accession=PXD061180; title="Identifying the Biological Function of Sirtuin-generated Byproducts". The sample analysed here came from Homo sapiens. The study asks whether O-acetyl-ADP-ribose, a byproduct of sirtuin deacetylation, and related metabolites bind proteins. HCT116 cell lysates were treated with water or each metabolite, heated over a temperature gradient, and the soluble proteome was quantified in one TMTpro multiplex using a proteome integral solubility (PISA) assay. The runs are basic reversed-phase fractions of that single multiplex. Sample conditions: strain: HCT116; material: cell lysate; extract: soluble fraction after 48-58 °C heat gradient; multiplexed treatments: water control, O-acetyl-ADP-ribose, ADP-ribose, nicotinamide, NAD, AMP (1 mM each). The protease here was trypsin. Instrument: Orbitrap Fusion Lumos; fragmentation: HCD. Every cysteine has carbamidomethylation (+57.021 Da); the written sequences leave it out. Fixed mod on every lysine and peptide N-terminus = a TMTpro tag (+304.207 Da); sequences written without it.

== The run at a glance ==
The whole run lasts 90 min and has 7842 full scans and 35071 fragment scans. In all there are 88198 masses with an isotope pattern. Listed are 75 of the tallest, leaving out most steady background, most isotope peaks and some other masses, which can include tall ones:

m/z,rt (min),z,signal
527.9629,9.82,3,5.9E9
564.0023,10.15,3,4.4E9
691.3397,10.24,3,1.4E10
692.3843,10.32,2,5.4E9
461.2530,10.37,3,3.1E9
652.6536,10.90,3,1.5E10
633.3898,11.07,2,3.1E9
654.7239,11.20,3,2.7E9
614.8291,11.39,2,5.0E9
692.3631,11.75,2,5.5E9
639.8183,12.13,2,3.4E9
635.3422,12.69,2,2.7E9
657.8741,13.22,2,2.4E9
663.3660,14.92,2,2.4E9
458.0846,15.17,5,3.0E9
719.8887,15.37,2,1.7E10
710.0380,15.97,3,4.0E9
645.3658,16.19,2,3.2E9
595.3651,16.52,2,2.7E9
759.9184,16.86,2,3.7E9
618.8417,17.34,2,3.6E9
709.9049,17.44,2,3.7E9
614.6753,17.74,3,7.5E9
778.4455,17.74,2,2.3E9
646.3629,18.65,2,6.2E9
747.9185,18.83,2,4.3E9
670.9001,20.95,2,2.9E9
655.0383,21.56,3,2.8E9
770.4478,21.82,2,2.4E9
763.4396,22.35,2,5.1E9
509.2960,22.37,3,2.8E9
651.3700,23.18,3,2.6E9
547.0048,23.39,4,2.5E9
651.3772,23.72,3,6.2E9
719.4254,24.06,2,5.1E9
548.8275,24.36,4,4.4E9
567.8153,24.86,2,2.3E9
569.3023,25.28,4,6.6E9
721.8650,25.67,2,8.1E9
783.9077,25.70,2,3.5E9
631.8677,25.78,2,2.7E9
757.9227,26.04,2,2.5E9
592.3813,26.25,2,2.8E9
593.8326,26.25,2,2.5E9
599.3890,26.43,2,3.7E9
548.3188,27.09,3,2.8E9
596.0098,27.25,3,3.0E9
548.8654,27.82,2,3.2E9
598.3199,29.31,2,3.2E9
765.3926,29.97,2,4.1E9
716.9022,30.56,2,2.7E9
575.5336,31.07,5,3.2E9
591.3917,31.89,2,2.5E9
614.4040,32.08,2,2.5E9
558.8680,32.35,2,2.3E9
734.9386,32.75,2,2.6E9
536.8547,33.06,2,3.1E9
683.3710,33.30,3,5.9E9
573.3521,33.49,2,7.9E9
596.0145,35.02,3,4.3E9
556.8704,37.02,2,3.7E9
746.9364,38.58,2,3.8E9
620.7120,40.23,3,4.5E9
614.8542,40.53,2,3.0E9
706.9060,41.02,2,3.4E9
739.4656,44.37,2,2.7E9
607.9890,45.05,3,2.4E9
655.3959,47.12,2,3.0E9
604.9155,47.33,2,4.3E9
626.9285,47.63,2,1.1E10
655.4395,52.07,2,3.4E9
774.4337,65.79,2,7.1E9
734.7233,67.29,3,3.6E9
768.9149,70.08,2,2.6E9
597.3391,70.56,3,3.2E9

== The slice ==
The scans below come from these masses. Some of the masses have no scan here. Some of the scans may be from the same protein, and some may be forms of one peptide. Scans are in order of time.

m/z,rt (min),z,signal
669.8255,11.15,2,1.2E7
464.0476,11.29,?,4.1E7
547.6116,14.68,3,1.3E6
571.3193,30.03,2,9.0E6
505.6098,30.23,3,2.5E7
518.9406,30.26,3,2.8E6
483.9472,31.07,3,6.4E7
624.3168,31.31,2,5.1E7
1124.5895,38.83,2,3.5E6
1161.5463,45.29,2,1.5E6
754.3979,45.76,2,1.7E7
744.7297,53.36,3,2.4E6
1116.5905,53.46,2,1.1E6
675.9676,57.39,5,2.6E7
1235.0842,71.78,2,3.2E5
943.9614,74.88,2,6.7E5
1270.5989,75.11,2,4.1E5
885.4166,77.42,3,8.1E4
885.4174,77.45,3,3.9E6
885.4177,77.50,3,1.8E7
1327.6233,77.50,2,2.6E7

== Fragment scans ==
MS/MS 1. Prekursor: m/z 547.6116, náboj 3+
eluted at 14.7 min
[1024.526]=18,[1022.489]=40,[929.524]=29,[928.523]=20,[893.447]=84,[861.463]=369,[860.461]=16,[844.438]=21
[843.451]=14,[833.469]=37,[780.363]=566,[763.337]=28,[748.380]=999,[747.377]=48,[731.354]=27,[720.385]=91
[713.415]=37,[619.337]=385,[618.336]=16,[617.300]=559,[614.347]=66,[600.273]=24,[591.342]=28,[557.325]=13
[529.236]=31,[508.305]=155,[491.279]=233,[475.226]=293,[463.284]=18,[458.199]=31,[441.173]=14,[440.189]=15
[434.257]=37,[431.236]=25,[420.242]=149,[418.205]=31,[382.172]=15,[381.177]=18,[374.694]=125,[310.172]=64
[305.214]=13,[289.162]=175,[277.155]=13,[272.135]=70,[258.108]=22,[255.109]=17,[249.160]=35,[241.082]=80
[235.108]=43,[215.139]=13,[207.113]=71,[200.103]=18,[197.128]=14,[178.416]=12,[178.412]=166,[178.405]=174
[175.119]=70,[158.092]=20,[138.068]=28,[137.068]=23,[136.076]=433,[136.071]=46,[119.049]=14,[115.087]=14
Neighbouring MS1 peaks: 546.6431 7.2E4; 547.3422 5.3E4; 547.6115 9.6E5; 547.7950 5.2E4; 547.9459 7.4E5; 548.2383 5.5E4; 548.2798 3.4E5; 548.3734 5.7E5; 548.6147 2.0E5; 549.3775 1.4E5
Peptide candidates:
#1 DAQELYAAGENR (almost certain)
Fragment ions: 748.380 = b(4) | 780.363 = y(7) | 617.300 = y(6) | 136.076 = Imm-Y | 619.337 = b(3) | 861.463 = b(5) | 475.226 = y(4) | 491.279 = b(2) | 289.162 = y(2) | 420.242 = b(1) | 720.385 = a(4) | 893.447 = y(8) | 207.113 = int(YA-CO) | 272.135 = y(2)-NH3 | 175.119 = y(1) | 235.108 = int(YA) | 1022.489 = y(9) | 833.469 = a(5) | 249.160 = int(LY-CO) | 458.199 = y(4)-NH3 | 529.236 = y(5)-NH3 | 418.205 = y(3) | 591.342 = a(3) | 763.337 = y(7)-NH3 | 731.354 = b(4)-NH3 | 600.273 = y(6)-NH3 | 258.108 = int(QE) | 844.438 = b(5)-NH3 | 158.092 = y(1)-NH3 | 200.103 = int(AQ) | 463.284 = a(2) | 1024.526 = b(6) | 382.172 = y(7)-NH3²⁺ | 843.451 = b(5)-H2O | 305.214 = intact tag | 277.155 = int(LY)

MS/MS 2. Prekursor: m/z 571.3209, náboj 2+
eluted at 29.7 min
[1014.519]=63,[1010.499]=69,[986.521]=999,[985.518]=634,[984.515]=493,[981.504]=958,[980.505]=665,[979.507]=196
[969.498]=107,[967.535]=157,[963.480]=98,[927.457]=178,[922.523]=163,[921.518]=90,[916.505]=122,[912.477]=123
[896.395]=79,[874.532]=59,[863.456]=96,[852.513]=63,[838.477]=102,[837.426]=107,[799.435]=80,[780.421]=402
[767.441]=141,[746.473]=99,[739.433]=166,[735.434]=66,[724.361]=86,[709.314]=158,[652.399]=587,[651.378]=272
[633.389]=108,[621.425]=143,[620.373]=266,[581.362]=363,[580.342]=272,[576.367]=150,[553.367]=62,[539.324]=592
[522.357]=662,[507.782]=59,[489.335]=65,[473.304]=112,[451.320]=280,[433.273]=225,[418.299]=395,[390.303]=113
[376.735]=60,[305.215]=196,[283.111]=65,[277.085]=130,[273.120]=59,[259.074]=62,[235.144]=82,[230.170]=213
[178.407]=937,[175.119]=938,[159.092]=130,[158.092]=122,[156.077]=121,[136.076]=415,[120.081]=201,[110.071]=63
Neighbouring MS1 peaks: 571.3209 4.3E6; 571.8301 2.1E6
Peptide candidates:
#1 PAFFAER (more likely than not)
Fragment ions: 175.119 = y(1) | 620.373 = b(3) | 120.081 = Imm-F | 305.215 = intact tag | 767.441 = b(4) | 158.092 = y(1)-NH3 | 473.304 = b(2) | 838.477 = b(5)

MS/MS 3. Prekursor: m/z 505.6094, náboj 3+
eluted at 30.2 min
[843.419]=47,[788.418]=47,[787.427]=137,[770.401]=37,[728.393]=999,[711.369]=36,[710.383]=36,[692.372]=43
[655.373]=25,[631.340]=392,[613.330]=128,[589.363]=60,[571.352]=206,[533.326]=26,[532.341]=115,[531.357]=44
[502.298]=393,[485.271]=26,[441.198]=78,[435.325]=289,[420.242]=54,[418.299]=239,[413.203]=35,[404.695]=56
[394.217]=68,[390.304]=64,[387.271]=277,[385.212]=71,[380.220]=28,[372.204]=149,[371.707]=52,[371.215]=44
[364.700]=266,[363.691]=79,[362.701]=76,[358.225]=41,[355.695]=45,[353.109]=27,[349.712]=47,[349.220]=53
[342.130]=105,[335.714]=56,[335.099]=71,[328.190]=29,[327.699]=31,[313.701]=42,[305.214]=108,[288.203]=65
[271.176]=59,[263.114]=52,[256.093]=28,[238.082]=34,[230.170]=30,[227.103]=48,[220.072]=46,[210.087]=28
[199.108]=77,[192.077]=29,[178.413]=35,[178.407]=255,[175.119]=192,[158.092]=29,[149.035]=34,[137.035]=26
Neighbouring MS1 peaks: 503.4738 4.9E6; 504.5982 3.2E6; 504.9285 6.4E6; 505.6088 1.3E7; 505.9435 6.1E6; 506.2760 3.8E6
Peptide candidates:
#1 LNGT[-18.0106]DPEDVIR (more likely than not)
Fragment ions: 728.393 = y(6) | 502.298 = y(4) | 631.340 = y(5) | 387.271 = y(3) | 364.700 = y(6)²⁺ | 418.299 = b(1) | 571.352 = b(3)-H2O | 175.119 = y(1) | 787.427 = b(5) | 613.330 = y(5)-H2O | 532.341 = b(2) | 305.214 = intact tag | 342.130 = int(DPE) | 441.198 = int(PEDV) | 199.108 = int(PE-CO) | 288.203 = y(2) | 390.304 = a(1) | 589.363 = b(3) | 271.176 = y(2)-NH3 | 227.103 = int(PE) | 843.419 = y(7) | 355.695 = y(6)-H2O²⁺ | 770.401 = b(5)-NH3 | 710.383 = y(6)-H2O | 711.369 = y(6)-NH3 | 238.082 = int(GT[-18.0106]D-H2O) | 158.092 = y(1)-NH3 | 256.093 = int(GT[-18.0106]D) | 485.271 = y(4)-NH3 | 655.373 = b(4)-NH3

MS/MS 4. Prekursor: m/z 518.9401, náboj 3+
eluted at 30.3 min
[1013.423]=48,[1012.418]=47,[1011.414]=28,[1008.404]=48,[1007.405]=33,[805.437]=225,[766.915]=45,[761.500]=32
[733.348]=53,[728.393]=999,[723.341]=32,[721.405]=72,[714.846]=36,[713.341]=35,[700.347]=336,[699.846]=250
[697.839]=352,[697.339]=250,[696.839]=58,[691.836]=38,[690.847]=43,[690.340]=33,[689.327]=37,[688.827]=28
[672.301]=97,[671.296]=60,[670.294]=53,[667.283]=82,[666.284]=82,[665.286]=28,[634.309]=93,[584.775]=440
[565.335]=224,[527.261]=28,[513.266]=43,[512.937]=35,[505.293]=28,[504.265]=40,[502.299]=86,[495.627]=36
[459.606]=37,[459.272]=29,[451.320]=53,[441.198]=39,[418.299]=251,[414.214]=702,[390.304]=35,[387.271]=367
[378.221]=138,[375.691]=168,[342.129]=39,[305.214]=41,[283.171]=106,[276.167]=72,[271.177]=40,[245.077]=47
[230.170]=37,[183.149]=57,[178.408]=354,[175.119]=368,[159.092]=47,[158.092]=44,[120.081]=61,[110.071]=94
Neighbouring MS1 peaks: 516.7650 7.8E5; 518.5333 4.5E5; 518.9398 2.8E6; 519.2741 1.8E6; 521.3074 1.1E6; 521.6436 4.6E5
Peptide candidates:
#1 LNGTDPEDVIR with a sodium ion in place of a proton (+21.982 Da) (unlocalised) (highly likely)
Fragment ions: 728.393 = y(6) | 175.119 = y(1) | 387.271 = y(3) | 418.299 = b(1) | 502.299 = y(4) | 158.092 = y(1)-NH3 | 513.266 = p-NH3³⁺ | 305.214 = intact tag | 271.177 = y(2)-NH3 | 342.129 = int(PED) | 441.198 = int(PEDV) | 390.304 = a(1) | 512.937 = p-H2O³⁺

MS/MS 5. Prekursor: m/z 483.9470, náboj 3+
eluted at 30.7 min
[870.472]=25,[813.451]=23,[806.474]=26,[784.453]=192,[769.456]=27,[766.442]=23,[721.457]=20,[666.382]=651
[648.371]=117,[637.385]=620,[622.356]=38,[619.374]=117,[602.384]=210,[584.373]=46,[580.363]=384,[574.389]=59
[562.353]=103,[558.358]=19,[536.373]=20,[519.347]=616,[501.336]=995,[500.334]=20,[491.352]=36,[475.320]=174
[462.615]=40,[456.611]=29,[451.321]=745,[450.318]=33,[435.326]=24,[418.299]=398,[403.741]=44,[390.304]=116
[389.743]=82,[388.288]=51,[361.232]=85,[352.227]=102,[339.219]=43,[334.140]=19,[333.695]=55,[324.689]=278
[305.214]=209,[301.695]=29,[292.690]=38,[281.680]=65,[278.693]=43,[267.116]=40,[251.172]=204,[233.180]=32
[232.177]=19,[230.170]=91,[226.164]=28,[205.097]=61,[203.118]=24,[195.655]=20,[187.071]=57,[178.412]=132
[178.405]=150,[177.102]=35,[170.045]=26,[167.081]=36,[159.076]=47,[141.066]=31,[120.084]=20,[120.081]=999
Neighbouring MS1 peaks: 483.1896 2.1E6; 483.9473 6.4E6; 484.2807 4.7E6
Peptide candidates:
#1 LTM[+15.9949]FGEK (almost certain)
Fragment ions: 120.081 = Imm-F | 501.336 = b(2)-H2O | 451.321 = y(1) | 666.382 = b(3) | 637.385 = y(3) | 519.347 = b(2) | 418.299 = b(1) | 580.363 = y(2) | 602.384 = b(3)-CH4SO | 305.214 = intact tag | 784.453 = y(4) | 648.371 = b(3)-H2O | 619.374 = y(3)-H2O | 390.304 = a(1) | 562.353 = y(2)-H2O | 281.680 = y(2)-H2O²⁺ | 205.097 = int(FG) | 187.071 = int(GE) | 159.076 = int(GE-CO) | 462.615 = p-CH4SO³⁺ | 491.352 = a(2) | 177.102 = int(FG-CO) | 226.164 = y(1)²⁺ | 806.474 = b(5)-CH4SO | 870.472 = b(5) | 766.442 = y(4)-H2O | 813.451 = b(4) | 334.140 = int(FGE)

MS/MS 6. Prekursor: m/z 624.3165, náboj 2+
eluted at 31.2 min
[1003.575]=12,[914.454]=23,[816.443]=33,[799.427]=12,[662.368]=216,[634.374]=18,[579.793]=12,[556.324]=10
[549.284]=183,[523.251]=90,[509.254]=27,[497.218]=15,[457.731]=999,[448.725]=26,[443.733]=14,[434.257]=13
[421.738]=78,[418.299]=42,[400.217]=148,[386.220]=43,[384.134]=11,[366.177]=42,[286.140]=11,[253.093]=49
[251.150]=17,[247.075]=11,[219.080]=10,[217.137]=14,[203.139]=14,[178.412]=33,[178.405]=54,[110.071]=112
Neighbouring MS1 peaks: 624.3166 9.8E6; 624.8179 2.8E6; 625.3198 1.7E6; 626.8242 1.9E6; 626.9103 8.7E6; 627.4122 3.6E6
Peptide candidates:
#1 EDLHDMLA (almost certain)
Fragment ions: 457.731 = b(5)²⁺ | 662.368 = b(3) | 549.284 = b(2) | 400.217 = b(4)²⁺ | 110.071 = Imm-H | 523.251 = b(6)²⁺ | 253.093 = int(HD) | 366.177 = int(DLH) | 448.725 = b(5)-H2O²⁺ | 914.454 = b(5) | 634.374 = a(3) | 251.150 = int(LH) | 497.218 = int(LHDM) | 203.139 = y(2) | 434.257 = b(1) | 579.793 = b(7)²⁺ | 799.427 = b(4) | 247.075 = int(DM) | 384.134 = int(HDM) | 219.080 = int(DM-CO)

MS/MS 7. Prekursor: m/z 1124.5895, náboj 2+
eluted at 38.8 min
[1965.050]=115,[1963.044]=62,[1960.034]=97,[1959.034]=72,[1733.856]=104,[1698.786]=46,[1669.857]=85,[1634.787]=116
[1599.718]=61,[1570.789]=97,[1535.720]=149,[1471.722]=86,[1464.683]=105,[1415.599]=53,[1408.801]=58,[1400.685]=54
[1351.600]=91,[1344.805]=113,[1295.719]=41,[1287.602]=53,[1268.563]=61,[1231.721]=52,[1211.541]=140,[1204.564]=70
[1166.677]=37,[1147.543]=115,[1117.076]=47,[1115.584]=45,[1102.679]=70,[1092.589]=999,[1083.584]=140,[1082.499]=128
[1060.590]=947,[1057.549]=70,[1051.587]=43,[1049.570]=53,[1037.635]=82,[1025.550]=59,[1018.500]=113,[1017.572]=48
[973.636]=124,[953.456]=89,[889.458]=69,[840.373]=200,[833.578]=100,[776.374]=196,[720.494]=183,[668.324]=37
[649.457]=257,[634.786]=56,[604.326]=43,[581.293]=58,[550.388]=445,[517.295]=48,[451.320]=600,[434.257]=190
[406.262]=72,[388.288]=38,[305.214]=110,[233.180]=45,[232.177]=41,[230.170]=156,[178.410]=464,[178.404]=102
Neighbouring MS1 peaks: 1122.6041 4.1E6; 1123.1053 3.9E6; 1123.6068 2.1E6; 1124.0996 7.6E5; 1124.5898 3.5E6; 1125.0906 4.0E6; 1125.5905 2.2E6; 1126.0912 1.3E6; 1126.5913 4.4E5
Peptide candidates:
#1 EM[+15.9949]SGDLEEGM[+15.9949]LAVVK (almost certain)
Fragment ions: 1092.589 = p-CH4SO²⁺ | 451.320 = y(1) | 550.388 = y(2) | 649.457 = y(3) | 840.373 = b(5) | 776.374 = b(5)-CH4SO | 434.257 = b(1) | 720.494 = y(4) | 1535.720 = b(12)-CH4SO | 1211.541 = b(8) | 1082.499 = b(7) | 973.636 = y(7)-CH4SO | 1634.787 = b(13)-CH4SO | 1147.543 = b(8)-CH4SO | 1018.500 = b(7)-CH4SO | 1344.805 = y(10)-CH4SO | 305.214 = intact tag | 1464.683 = b(11)-CH4SO | 1733.856 = b(14)-CH4SO | 833.578 = y(5) | 1351.600 = b(10)-CH4SO | 953.456 = b(6) | 1037.635 = y(7) | 406.262 = a(1) | 1102.679 = y(8)-CH4SO | 1204.564 = b(9)-CH4SO | 889.458 = b(6)-CH4SO | 1599.718 = b(12) | 1268.563 = b(9) | 581.293 = b(2) | 1408.801 = y(10) | 1415.599 = b(10) | 1231.721 = y(9)-CH4SO | 517.295 = b(2)-CH4SO | 1698.786 = b(13) | 1115.584 = p-H2O²⁺ | 604.326 = b(3)-CH4SO | 1295.719 = y(9) | 1166.677 = y(8) | 668.324 = b(3)

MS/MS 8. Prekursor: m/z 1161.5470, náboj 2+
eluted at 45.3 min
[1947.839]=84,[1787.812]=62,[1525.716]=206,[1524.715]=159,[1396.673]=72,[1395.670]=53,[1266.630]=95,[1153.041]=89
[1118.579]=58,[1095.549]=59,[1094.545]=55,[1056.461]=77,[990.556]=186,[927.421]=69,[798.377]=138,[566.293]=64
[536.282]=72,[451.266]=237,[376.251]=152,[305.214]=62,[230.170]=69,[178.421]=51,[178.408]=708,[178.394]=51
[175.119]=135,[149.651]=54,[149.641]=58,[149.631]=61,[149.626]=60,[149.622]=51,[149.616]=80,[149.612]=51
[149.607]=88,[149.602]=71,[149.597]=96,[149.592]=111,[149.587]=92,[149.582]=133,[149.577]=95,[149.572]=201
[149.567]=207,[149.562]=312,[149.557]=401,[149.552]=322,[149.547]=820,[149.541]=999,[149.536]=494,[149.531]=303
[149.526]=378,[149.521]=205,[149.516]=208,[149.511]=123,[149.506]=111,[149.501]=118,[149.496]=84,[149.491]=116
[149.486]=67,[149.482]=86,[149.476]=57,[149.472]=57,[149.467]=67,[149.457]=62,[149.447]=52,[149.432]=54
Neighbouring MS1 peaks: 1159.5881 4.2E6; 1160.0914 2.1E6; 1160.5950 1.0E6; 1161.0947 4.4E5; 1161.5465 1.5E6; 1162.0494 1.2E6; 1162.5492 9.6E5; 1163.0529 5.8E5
Peptide candidates:
#1 ACFDEEATGTIQEDYLR (highly likely)
Fragment ions: 451.266 = y(3) | 1525.716 = y(13) isotope | 1524.715 = y(13) | 376.251 = b(1) | 798.377 = b(4) | 175.119 = y(1) | 1266.630 = y(11) | 1153.041 = p-NH3²⁺ | 1056.461 = b(6) | 536.282 = b(2) | 1396.673 = y(12) isotope | 927.421 = b(5) | 566.293 = y(4) | 305.214 = intact tag | 1095.549 = y(9) isotope | 1094.545 = y(9) | 1395.670 = y(12)

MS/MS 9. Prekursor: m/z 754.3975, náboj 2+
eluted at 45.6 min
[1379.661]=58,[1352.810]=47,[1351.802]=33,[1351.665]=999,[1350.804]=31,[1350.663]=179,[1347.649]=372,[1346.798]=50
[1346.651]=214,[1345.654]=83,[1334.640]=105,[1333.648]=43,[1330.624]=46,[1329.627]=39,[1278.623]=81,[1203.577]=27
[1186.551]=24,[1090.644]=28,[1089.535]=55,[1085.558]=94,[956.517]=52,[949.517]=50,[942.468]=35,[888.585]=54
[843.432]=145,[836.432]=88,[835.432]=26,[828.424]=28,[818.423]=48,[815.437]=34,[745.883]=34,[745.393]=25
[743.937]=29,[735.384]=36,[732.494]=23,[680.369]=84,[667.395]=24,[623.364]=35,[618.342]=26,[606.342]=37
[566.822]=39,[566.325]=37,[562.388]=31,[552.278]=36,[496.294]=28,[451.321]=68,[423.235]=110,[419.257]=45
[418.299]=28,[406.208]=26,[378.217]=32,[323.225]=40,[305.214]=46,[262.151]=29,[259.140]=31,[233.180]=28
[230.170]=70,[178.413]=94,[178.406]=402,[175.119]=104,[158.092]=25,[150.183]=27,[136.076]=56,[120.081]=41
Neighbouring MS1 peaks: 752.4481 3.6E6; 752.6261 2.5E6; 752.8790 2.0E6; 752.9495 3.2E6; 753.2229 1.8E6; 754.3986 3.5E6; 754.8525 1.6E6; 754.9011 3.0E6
Peptide candidates:
#1 NFNYIEFTR (almost certain)
Fragment ions: 843.432 = b(4) | 423.235 = y(3) | 175.119 = y(1) | 1085.558 = b(6) | 680.369 = b(3) | 136.076 = Imm-Y | 1089.535 = y(8) | 956.517 = b(5) | 305.214 = intact tag | 419.257 = b(1) | 120.081 = Imm-F | 566.325 = b(2) | 552.278 = y(4) | 942.468 = y(7) | 745.883 = p-NH3²⁺ | 815.437 = a(4) | 259.140 = y(2)-NH3 | 828.424 = y(6) | 406.208 = y(3)-NH3 | 745.393 = p-H2O²⁺ | 158.092 = y(1)-NH3

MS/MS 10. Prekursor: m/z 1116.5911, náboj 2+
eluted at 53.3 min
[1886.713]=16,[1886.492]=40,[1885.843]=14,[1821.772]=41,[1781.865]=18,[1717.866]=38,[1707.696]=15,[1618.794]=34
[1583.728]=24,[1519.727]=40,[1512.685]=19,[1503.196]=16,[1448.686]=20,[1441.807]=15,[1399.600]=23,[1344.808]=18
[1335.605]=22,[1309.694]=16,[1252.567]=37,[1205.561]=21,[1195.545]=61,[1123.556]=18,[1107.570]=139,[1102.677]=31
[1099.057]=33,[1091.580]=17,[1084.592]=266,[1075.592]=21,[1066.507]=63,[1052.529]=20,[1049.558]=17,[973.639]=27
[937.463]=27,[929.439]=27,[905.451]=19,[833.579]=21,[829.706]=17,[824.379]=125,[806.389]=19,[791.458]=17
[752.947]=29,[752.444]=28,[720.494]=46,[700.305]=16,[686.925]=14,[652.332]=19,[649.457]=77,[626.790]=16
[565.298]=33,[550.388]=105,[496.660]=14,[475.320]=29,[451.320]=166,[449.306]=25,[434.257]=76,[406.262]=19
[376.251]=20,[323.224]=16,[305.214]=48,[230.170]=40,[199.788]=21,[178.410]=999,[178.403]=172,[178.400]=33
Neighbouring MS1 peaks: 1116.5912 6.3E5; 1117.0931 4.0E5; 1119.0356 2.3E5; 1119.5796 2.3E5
Relative to scan 7, this peptide measures about 16.00 Da lighter. Recurring here: scan 7's b(1), y(1), y(2), y(3), y(4) and y(5). Moved by the same mass: scan 7's b(2) to 565.298, b(3) to 652.332, b(5) to 824.379, b(6) to 937.463, b(7) to 1066.507.
Peptide candidates:
#1 EMSGDLEEGM[+15.9949]LAVVK (almost certain)
Fragment ions: 1084.592 = p-CH4SO²⁺ | 451.320 = y(1) | 824.379 = b(5) | 550.388 = y(2) | 649.457 = y(3) | 434.257 = b(1) | 1066.507 = b(7) | 1195.545 = b(8) | 305.214 = intact tag | 720.494 = y(4) | 1519.727 = b(12)-CH4SO | 1717.866 = b(14)-CH4SO | 1252.567 = b(9) | 1618.794 = b(13)-CH4SO | 565.298 = b(2) | 1102.677 = y(8)-CH4SO | 973.639 = y(7)-CH4SO | 937.463 = b(6) | 1583.728 = b(12) | 1399.600 = b(10) | 1335.605 = b(10)-CH4SO | 833.579 = y(5) | 1448.686 = b(11)-CH4SO | 652.332 = b(3) | 1512.685 = b(11) | 406.262 = a(1) | 1781.865 = b(14) | 1344.808 = y(10)-CH4SO

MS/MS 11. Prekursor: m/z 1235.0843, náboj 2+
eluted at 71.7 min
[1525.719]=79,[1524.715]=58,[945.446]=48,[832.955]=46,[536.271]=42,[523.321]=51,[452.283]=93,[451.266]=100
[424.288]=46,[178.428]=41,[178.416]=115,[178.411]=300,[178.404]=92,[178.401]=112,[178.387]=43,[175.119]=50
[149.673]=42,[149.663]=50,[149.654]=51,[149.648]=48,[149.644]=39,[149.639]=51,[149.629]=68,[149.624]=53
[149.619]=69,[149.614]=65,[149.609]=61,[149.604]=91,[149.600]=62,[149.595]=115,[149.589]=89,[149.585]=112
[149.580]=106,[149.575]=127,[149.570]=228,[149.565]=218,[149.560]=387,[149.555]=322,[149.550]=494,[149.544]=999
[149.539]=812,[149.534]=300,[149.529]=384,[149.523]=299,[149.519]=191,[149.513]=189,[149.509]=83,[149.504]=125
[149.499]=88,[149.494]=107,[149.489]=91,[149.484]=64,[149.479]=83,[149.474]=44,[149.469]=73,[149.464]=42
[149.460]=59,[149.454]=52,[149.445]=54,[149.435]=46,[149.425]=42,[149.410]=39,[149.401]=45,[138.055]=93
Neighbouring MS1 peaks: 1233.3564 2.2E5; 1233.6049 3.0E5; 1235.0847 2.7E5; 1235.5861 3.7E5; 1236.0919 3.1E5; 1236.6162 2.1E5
Against scan 8, the neutral mass is about 147.07 Da heavier. Shared peaks include scan 8's y(1), y(3) and y(13). Moved by the same mass: that scan's b(1) to 523.321 (b(2) here), b(4) to 945.446 (b(5) here).
Peptide candidates:
#1 FACFDEEATGTIQEDYLR (about even)
Fragment ions: 451.266 = y(3) | 452.283 = b(1) | 1525.719 = y(13) isotope | 1524.715 = y(13) | 523.321 = b(2) | 175.119 = y(1) | 945.446 = b(5) | 424.288 = a(1)

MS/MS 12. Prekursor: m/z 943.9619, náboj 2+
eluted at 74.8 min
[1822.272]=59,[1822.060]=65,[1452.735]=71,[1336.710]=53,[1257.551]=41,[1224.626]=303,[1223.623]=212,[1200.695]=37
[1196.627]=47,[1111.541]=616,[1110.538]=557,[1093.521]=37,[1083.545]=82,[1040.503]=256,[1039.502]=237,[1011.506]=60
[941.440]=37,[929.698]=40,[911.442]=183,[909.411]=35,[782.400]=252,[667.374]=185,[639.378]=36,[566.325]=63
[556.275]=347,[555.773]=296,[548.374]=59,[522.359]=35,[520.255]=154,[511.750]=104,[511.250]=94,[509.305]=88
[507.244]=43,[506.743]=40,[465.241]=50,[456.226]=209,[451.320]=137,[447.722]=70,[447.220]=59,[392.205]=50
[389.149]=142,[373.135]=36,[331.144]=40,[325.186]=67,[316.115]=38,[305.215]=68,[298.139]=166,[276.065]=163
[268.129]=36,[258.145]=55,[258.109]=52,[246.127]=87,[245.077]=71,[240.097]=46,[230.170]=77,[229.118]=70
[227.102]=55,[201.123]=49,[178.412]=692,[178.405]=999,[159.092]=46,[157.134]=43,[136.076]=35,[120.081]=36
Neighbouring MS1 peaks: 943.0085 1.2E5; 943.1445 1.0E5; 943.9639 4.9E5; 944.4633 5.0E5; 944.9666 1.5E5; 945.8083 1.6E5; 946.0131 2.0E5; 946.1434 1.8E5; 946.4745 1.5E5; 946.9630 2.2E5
Peptide candidates:
#1 GFGTDEQAIIDCLGS (almost certain)
Fragment ions: 1111.541 = b(8) isotope | 1110.538 = b(8) | 1224.626 = b(9) isotope | 1040.503 = b(7) isotope | 782.400 = b(5) | 1039.502 = b(7) | 1223.623 = b(9) | 667.374 = b(4) | 911.442 = b(6) | 389.149 = int(IDC) | 509.305 = b(2) | 305.215 = intact tag | 566.325 = b(3) | 1011.506 = a(7) | 258.145 = y(3)-H2O | 1336.710 = b(10) | 331.144 = int(CLG) | 1093.521 = b(8)-NH3 | 639.378 = a(4) | 373.135 = int(DEQ) | 120.081 = Imm-F

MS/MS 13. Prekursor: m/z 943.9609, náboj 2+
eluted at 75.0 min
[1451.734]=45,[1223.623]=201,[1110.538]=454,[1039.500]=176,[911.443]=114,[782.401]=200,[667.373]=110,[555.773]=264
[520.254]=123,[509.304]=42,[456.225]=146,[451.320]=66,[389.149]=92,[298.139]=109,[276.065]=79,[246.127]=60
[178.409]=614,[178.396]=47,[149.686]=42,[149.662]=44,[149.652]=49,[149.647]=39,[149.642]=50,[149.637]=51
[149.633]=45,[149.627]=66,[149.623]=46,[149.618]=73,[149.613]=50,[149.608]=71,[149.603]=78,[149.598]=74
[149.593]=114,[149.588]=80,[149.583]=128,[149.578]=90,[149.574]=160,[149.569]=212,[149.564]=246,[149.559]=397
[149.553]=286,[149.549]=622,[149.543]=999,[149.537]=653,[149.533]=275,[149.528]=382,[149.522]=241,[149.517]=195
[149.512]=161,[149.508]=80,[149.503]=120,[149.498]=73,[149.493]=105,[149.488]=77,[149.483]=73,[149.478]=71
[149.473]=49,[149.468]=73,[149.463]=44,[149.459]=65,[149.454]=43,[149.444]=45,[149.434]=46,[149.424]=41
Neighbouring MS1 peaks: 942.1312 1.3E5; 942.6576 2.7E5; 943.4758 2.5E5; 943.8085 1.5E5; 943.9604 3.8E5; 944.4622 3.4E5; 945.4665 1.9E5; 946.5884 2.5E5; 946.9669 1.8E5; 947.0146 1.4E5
The same precursor as scan 12 and at about the same time. The peaks in common include that scan's b(2), b(4), b(5), b(6), b(7), b(8) and b(9).
Peptide candidates:
#1 GFGTDEQAIIDCLGS (highly likely)
Fragment ions: 1110.538 = b(8) | 1223.623 = b(9) | 782.401 = b(5) | 1039.500 = b(7) | 911.443 = b(6) | 667.373 = b(4) | 1451.734 = b(11) | 509.304 = b(2)

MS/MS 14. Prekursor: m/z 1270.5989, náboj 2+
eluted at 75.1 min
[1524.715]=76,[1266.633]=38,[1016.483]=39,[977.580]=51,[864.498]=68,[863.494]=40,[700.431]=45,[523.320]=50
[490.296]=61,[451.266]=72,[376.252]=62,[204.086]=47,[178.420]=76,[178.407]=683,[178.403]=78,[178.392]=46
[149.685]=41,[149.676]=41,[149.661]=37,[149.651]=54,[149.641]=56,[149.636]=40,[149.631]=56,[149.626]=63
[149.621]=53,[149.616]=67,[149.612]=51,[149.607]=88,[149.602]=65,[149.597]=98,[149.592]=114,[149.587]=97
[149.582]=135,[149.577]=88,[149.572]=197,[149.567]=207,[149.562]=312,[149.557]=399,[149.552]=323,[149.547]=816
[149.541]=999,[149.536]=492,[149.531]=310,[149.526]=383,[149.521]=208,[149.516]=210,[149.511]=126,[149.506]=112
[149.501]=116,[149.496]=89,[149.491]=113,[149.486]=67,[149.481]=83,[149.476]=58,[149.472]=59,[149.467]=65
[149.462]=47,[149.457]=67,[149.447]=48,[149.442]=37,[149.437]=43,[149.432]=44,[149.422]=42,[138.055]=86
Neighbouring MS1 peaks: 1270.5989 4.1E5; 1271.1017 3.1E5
Peptide candidates:
#1 AFACFDEEATGTIQEDYLR (about even)
Fragment ions: 1524.715 = y(13) | 451.266 = y(3) | 376.252 = b(1) | 523.320 = b(2) | 1016.483 = b(6) | 1266.633 = y(11)

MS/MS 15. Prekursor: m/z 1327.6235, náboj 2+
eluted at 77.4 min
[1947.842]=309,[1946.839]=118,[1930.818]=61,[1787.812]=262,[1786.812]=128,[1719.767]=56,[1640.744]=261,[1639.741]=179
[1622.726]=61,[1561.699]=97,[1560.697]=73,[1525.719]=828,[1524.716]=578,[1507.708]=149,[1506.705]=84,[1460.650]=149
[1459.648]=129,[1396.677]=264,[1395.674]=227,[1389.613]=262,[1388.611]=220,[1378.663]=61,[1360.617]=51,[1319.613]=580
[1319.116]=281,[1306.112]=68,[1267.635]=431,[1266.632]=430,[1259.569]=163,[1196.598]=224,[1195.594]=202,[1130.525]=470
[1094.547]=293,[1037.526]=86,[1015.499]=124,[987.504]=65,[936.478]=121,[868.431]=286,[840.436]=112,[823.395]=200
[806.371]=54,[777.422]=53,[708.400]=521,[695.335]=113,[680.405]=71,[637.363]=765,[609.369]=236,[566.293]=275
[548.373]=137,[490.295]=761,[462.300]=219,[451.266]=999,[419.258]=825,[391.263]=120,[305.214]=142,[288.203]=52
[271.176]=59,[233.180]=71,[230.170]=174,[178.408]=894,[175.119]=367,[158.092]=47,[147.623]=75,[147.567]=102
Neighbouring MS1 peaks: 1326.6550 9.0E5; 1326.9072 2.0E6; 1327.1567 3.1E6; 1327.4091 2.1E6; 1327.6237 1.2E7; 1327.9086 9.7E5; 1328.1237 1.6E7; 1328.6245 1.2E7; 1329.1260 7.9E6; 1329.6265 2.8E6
Compared with scan 8, this peptide measures about 332.15 Da heavier. Recurring here: that scan's y(1), y(3), y(4), y(9), y(11), y(12) and y(13). Moved by the same mass: scan 8's b(1) to 708.400 (b(4) here), b(2) to 868.431 (b(5) here), b(4) to 1130.525 (b(7) here), b(5) to 1259.569 (b(8) here), b(6) to 1388.611 (b(9) here).
Peptide candidates:
#1 NAFACFDEEATGTIQEDYLR (almost certain)
Fragment ions: 451.266 = y(3) | 1525.719 = y(13) isotope | 419.258 = b(1) | 637.363 = b(3) | 490.295 = b(2) | 1319.613 = p-NH3²⁺ isotope | 1524.716 = y(13) | 708.400 = b(4) | 1130.525 = b(7) | 1267.635 = y(11) isotope | 1266.632 = y(11) | 175.119 = y(1) | 1094.547 = y(9) | 868.431 = b(5) | 1319.116 = p-NH3²⁺ | 566.293 = y(4) | 1396.677 = y(12) isotope | 1787.812 = y(15) isotope | 1389.613 = b(9) isotope | 1640.744 = y(14) isotope | 609.369 = a(3) | 1395.674 = y(12) | 1196.598 = y(10) isotope | 1388.611 = b(9) | 462.300 = a(2) | 1195.594 = y(10) | 823.395 = y(6) | 1639.741 = y(14) | 1259.569 = b(8) | 1507.708 = y(13)-H2O isotope | 1460.650 = b(10) isotope | 305.214 = intact tag | 1459.648 = b(10) | 1786.812 = y(15) | 1015.499 = b(6) | 936.478 = y(7) | 391.263 = a(1) | 1946.839 = y(16) | 695.335 = y(5) | 840.436 = a(5) | 1561.699 = b(11) isotope | 1037.526 = y(8) | 1506.705 = y(13)-H2O | 1560.697 = b(11) | 680.405 = a(4) | 987.504 = a(6) | 1622.726 = y(14)-NH3 | 271.176 = y(2)-NH3 | 806.371 = y(6)-NH3 | 288.203 = y(2) | 1360.617 = a(9) | 158.092 = y(1)-NH3

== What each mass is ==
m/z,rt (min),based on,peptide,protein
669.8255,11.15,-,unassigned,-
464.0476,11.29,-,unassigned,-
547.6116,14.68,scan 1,DAQELYAAGENR,ANXA11
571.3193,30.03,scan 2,PAFFAER (uncertain),"ANXA11 (or a close relative), if the peptide is right"
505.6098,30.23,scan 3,LNGT[-18.0106]DPEDVIR (uncertain),"MYL12A (or a close relative), if the peptide is right"
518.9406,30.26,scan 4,LNGTDPEDVIR with a sodium ion in place of a proton (+21.982 Da) (unlocalised),MYL12A (or a close relative)
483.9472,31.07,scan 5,LTM[+15.9949]FGEK,MYL12A (or a close relative)
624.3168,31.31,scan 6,EDLHDMLA,MYL12A (or a close relative)
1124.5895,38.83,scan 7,EM[+15.9949]SGDLEEGM[+15.9949]LAVVK,ANXA11
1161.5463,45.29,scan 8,ACFDEEATGTIQEDYLR,MYL12A (or a close relative)
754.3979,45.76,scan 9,NFNYIEFTR,MYL12A (or a close relative)
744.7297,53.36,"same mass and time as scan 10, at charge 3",EMSGDLEEGM[+15.9949]LAVVK,ANXA11
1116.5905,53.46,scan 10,EMSGDLEEGM[+15.9949]LAVVK,ANXA11
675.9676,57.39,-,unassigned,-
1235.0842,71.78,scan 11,FACFDEEATGTIQEDYLR (uncertain),"MYL12A (or a close relative), if the peptide is right"
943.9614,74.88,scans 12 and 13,GFGTDEQAIIDCLGS,ANXA11
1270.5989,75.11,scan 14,AFACFDEEATGTIQEDYLR (only a guess),"MYL12A (or a close relative), if the peptide is right"
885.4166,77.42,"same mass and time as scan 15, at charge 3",NAFACFDEEATGTIQEDYLR,MYL12A (or a close relative)
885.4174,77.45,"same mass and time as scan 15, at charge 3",NAFACFDEEATGTIQEDYLR,MYL12A (or a close relative)
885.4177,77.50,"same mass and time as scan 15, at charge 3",NAFACFDEEATGTIQEDYLR,MYL12A (or a close relative)
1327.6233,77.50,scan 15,NAFACFDEEATGTIQEDYLR,MYL12A (or a close relative)

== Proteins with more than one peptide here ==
- Scans 1, 7, 10, 12 and 13: 3 peptides of Annexin A11 (ANXA11, P50995). These scans cover residues 215-229, 360-371 and 413-427 of its 505 residues. Scan 2 may belong here too.
- Scans 4, 5, 6, 8, 9 and 15: 6 peptides of Myosin regulatory light chain 12A (MYL12A, P19105). These scans cover residues 51-58, 86-123 and 152-160 of its 171 residues. Each could also come from a close relative. Scans 3, 11 and 14 may belong here too.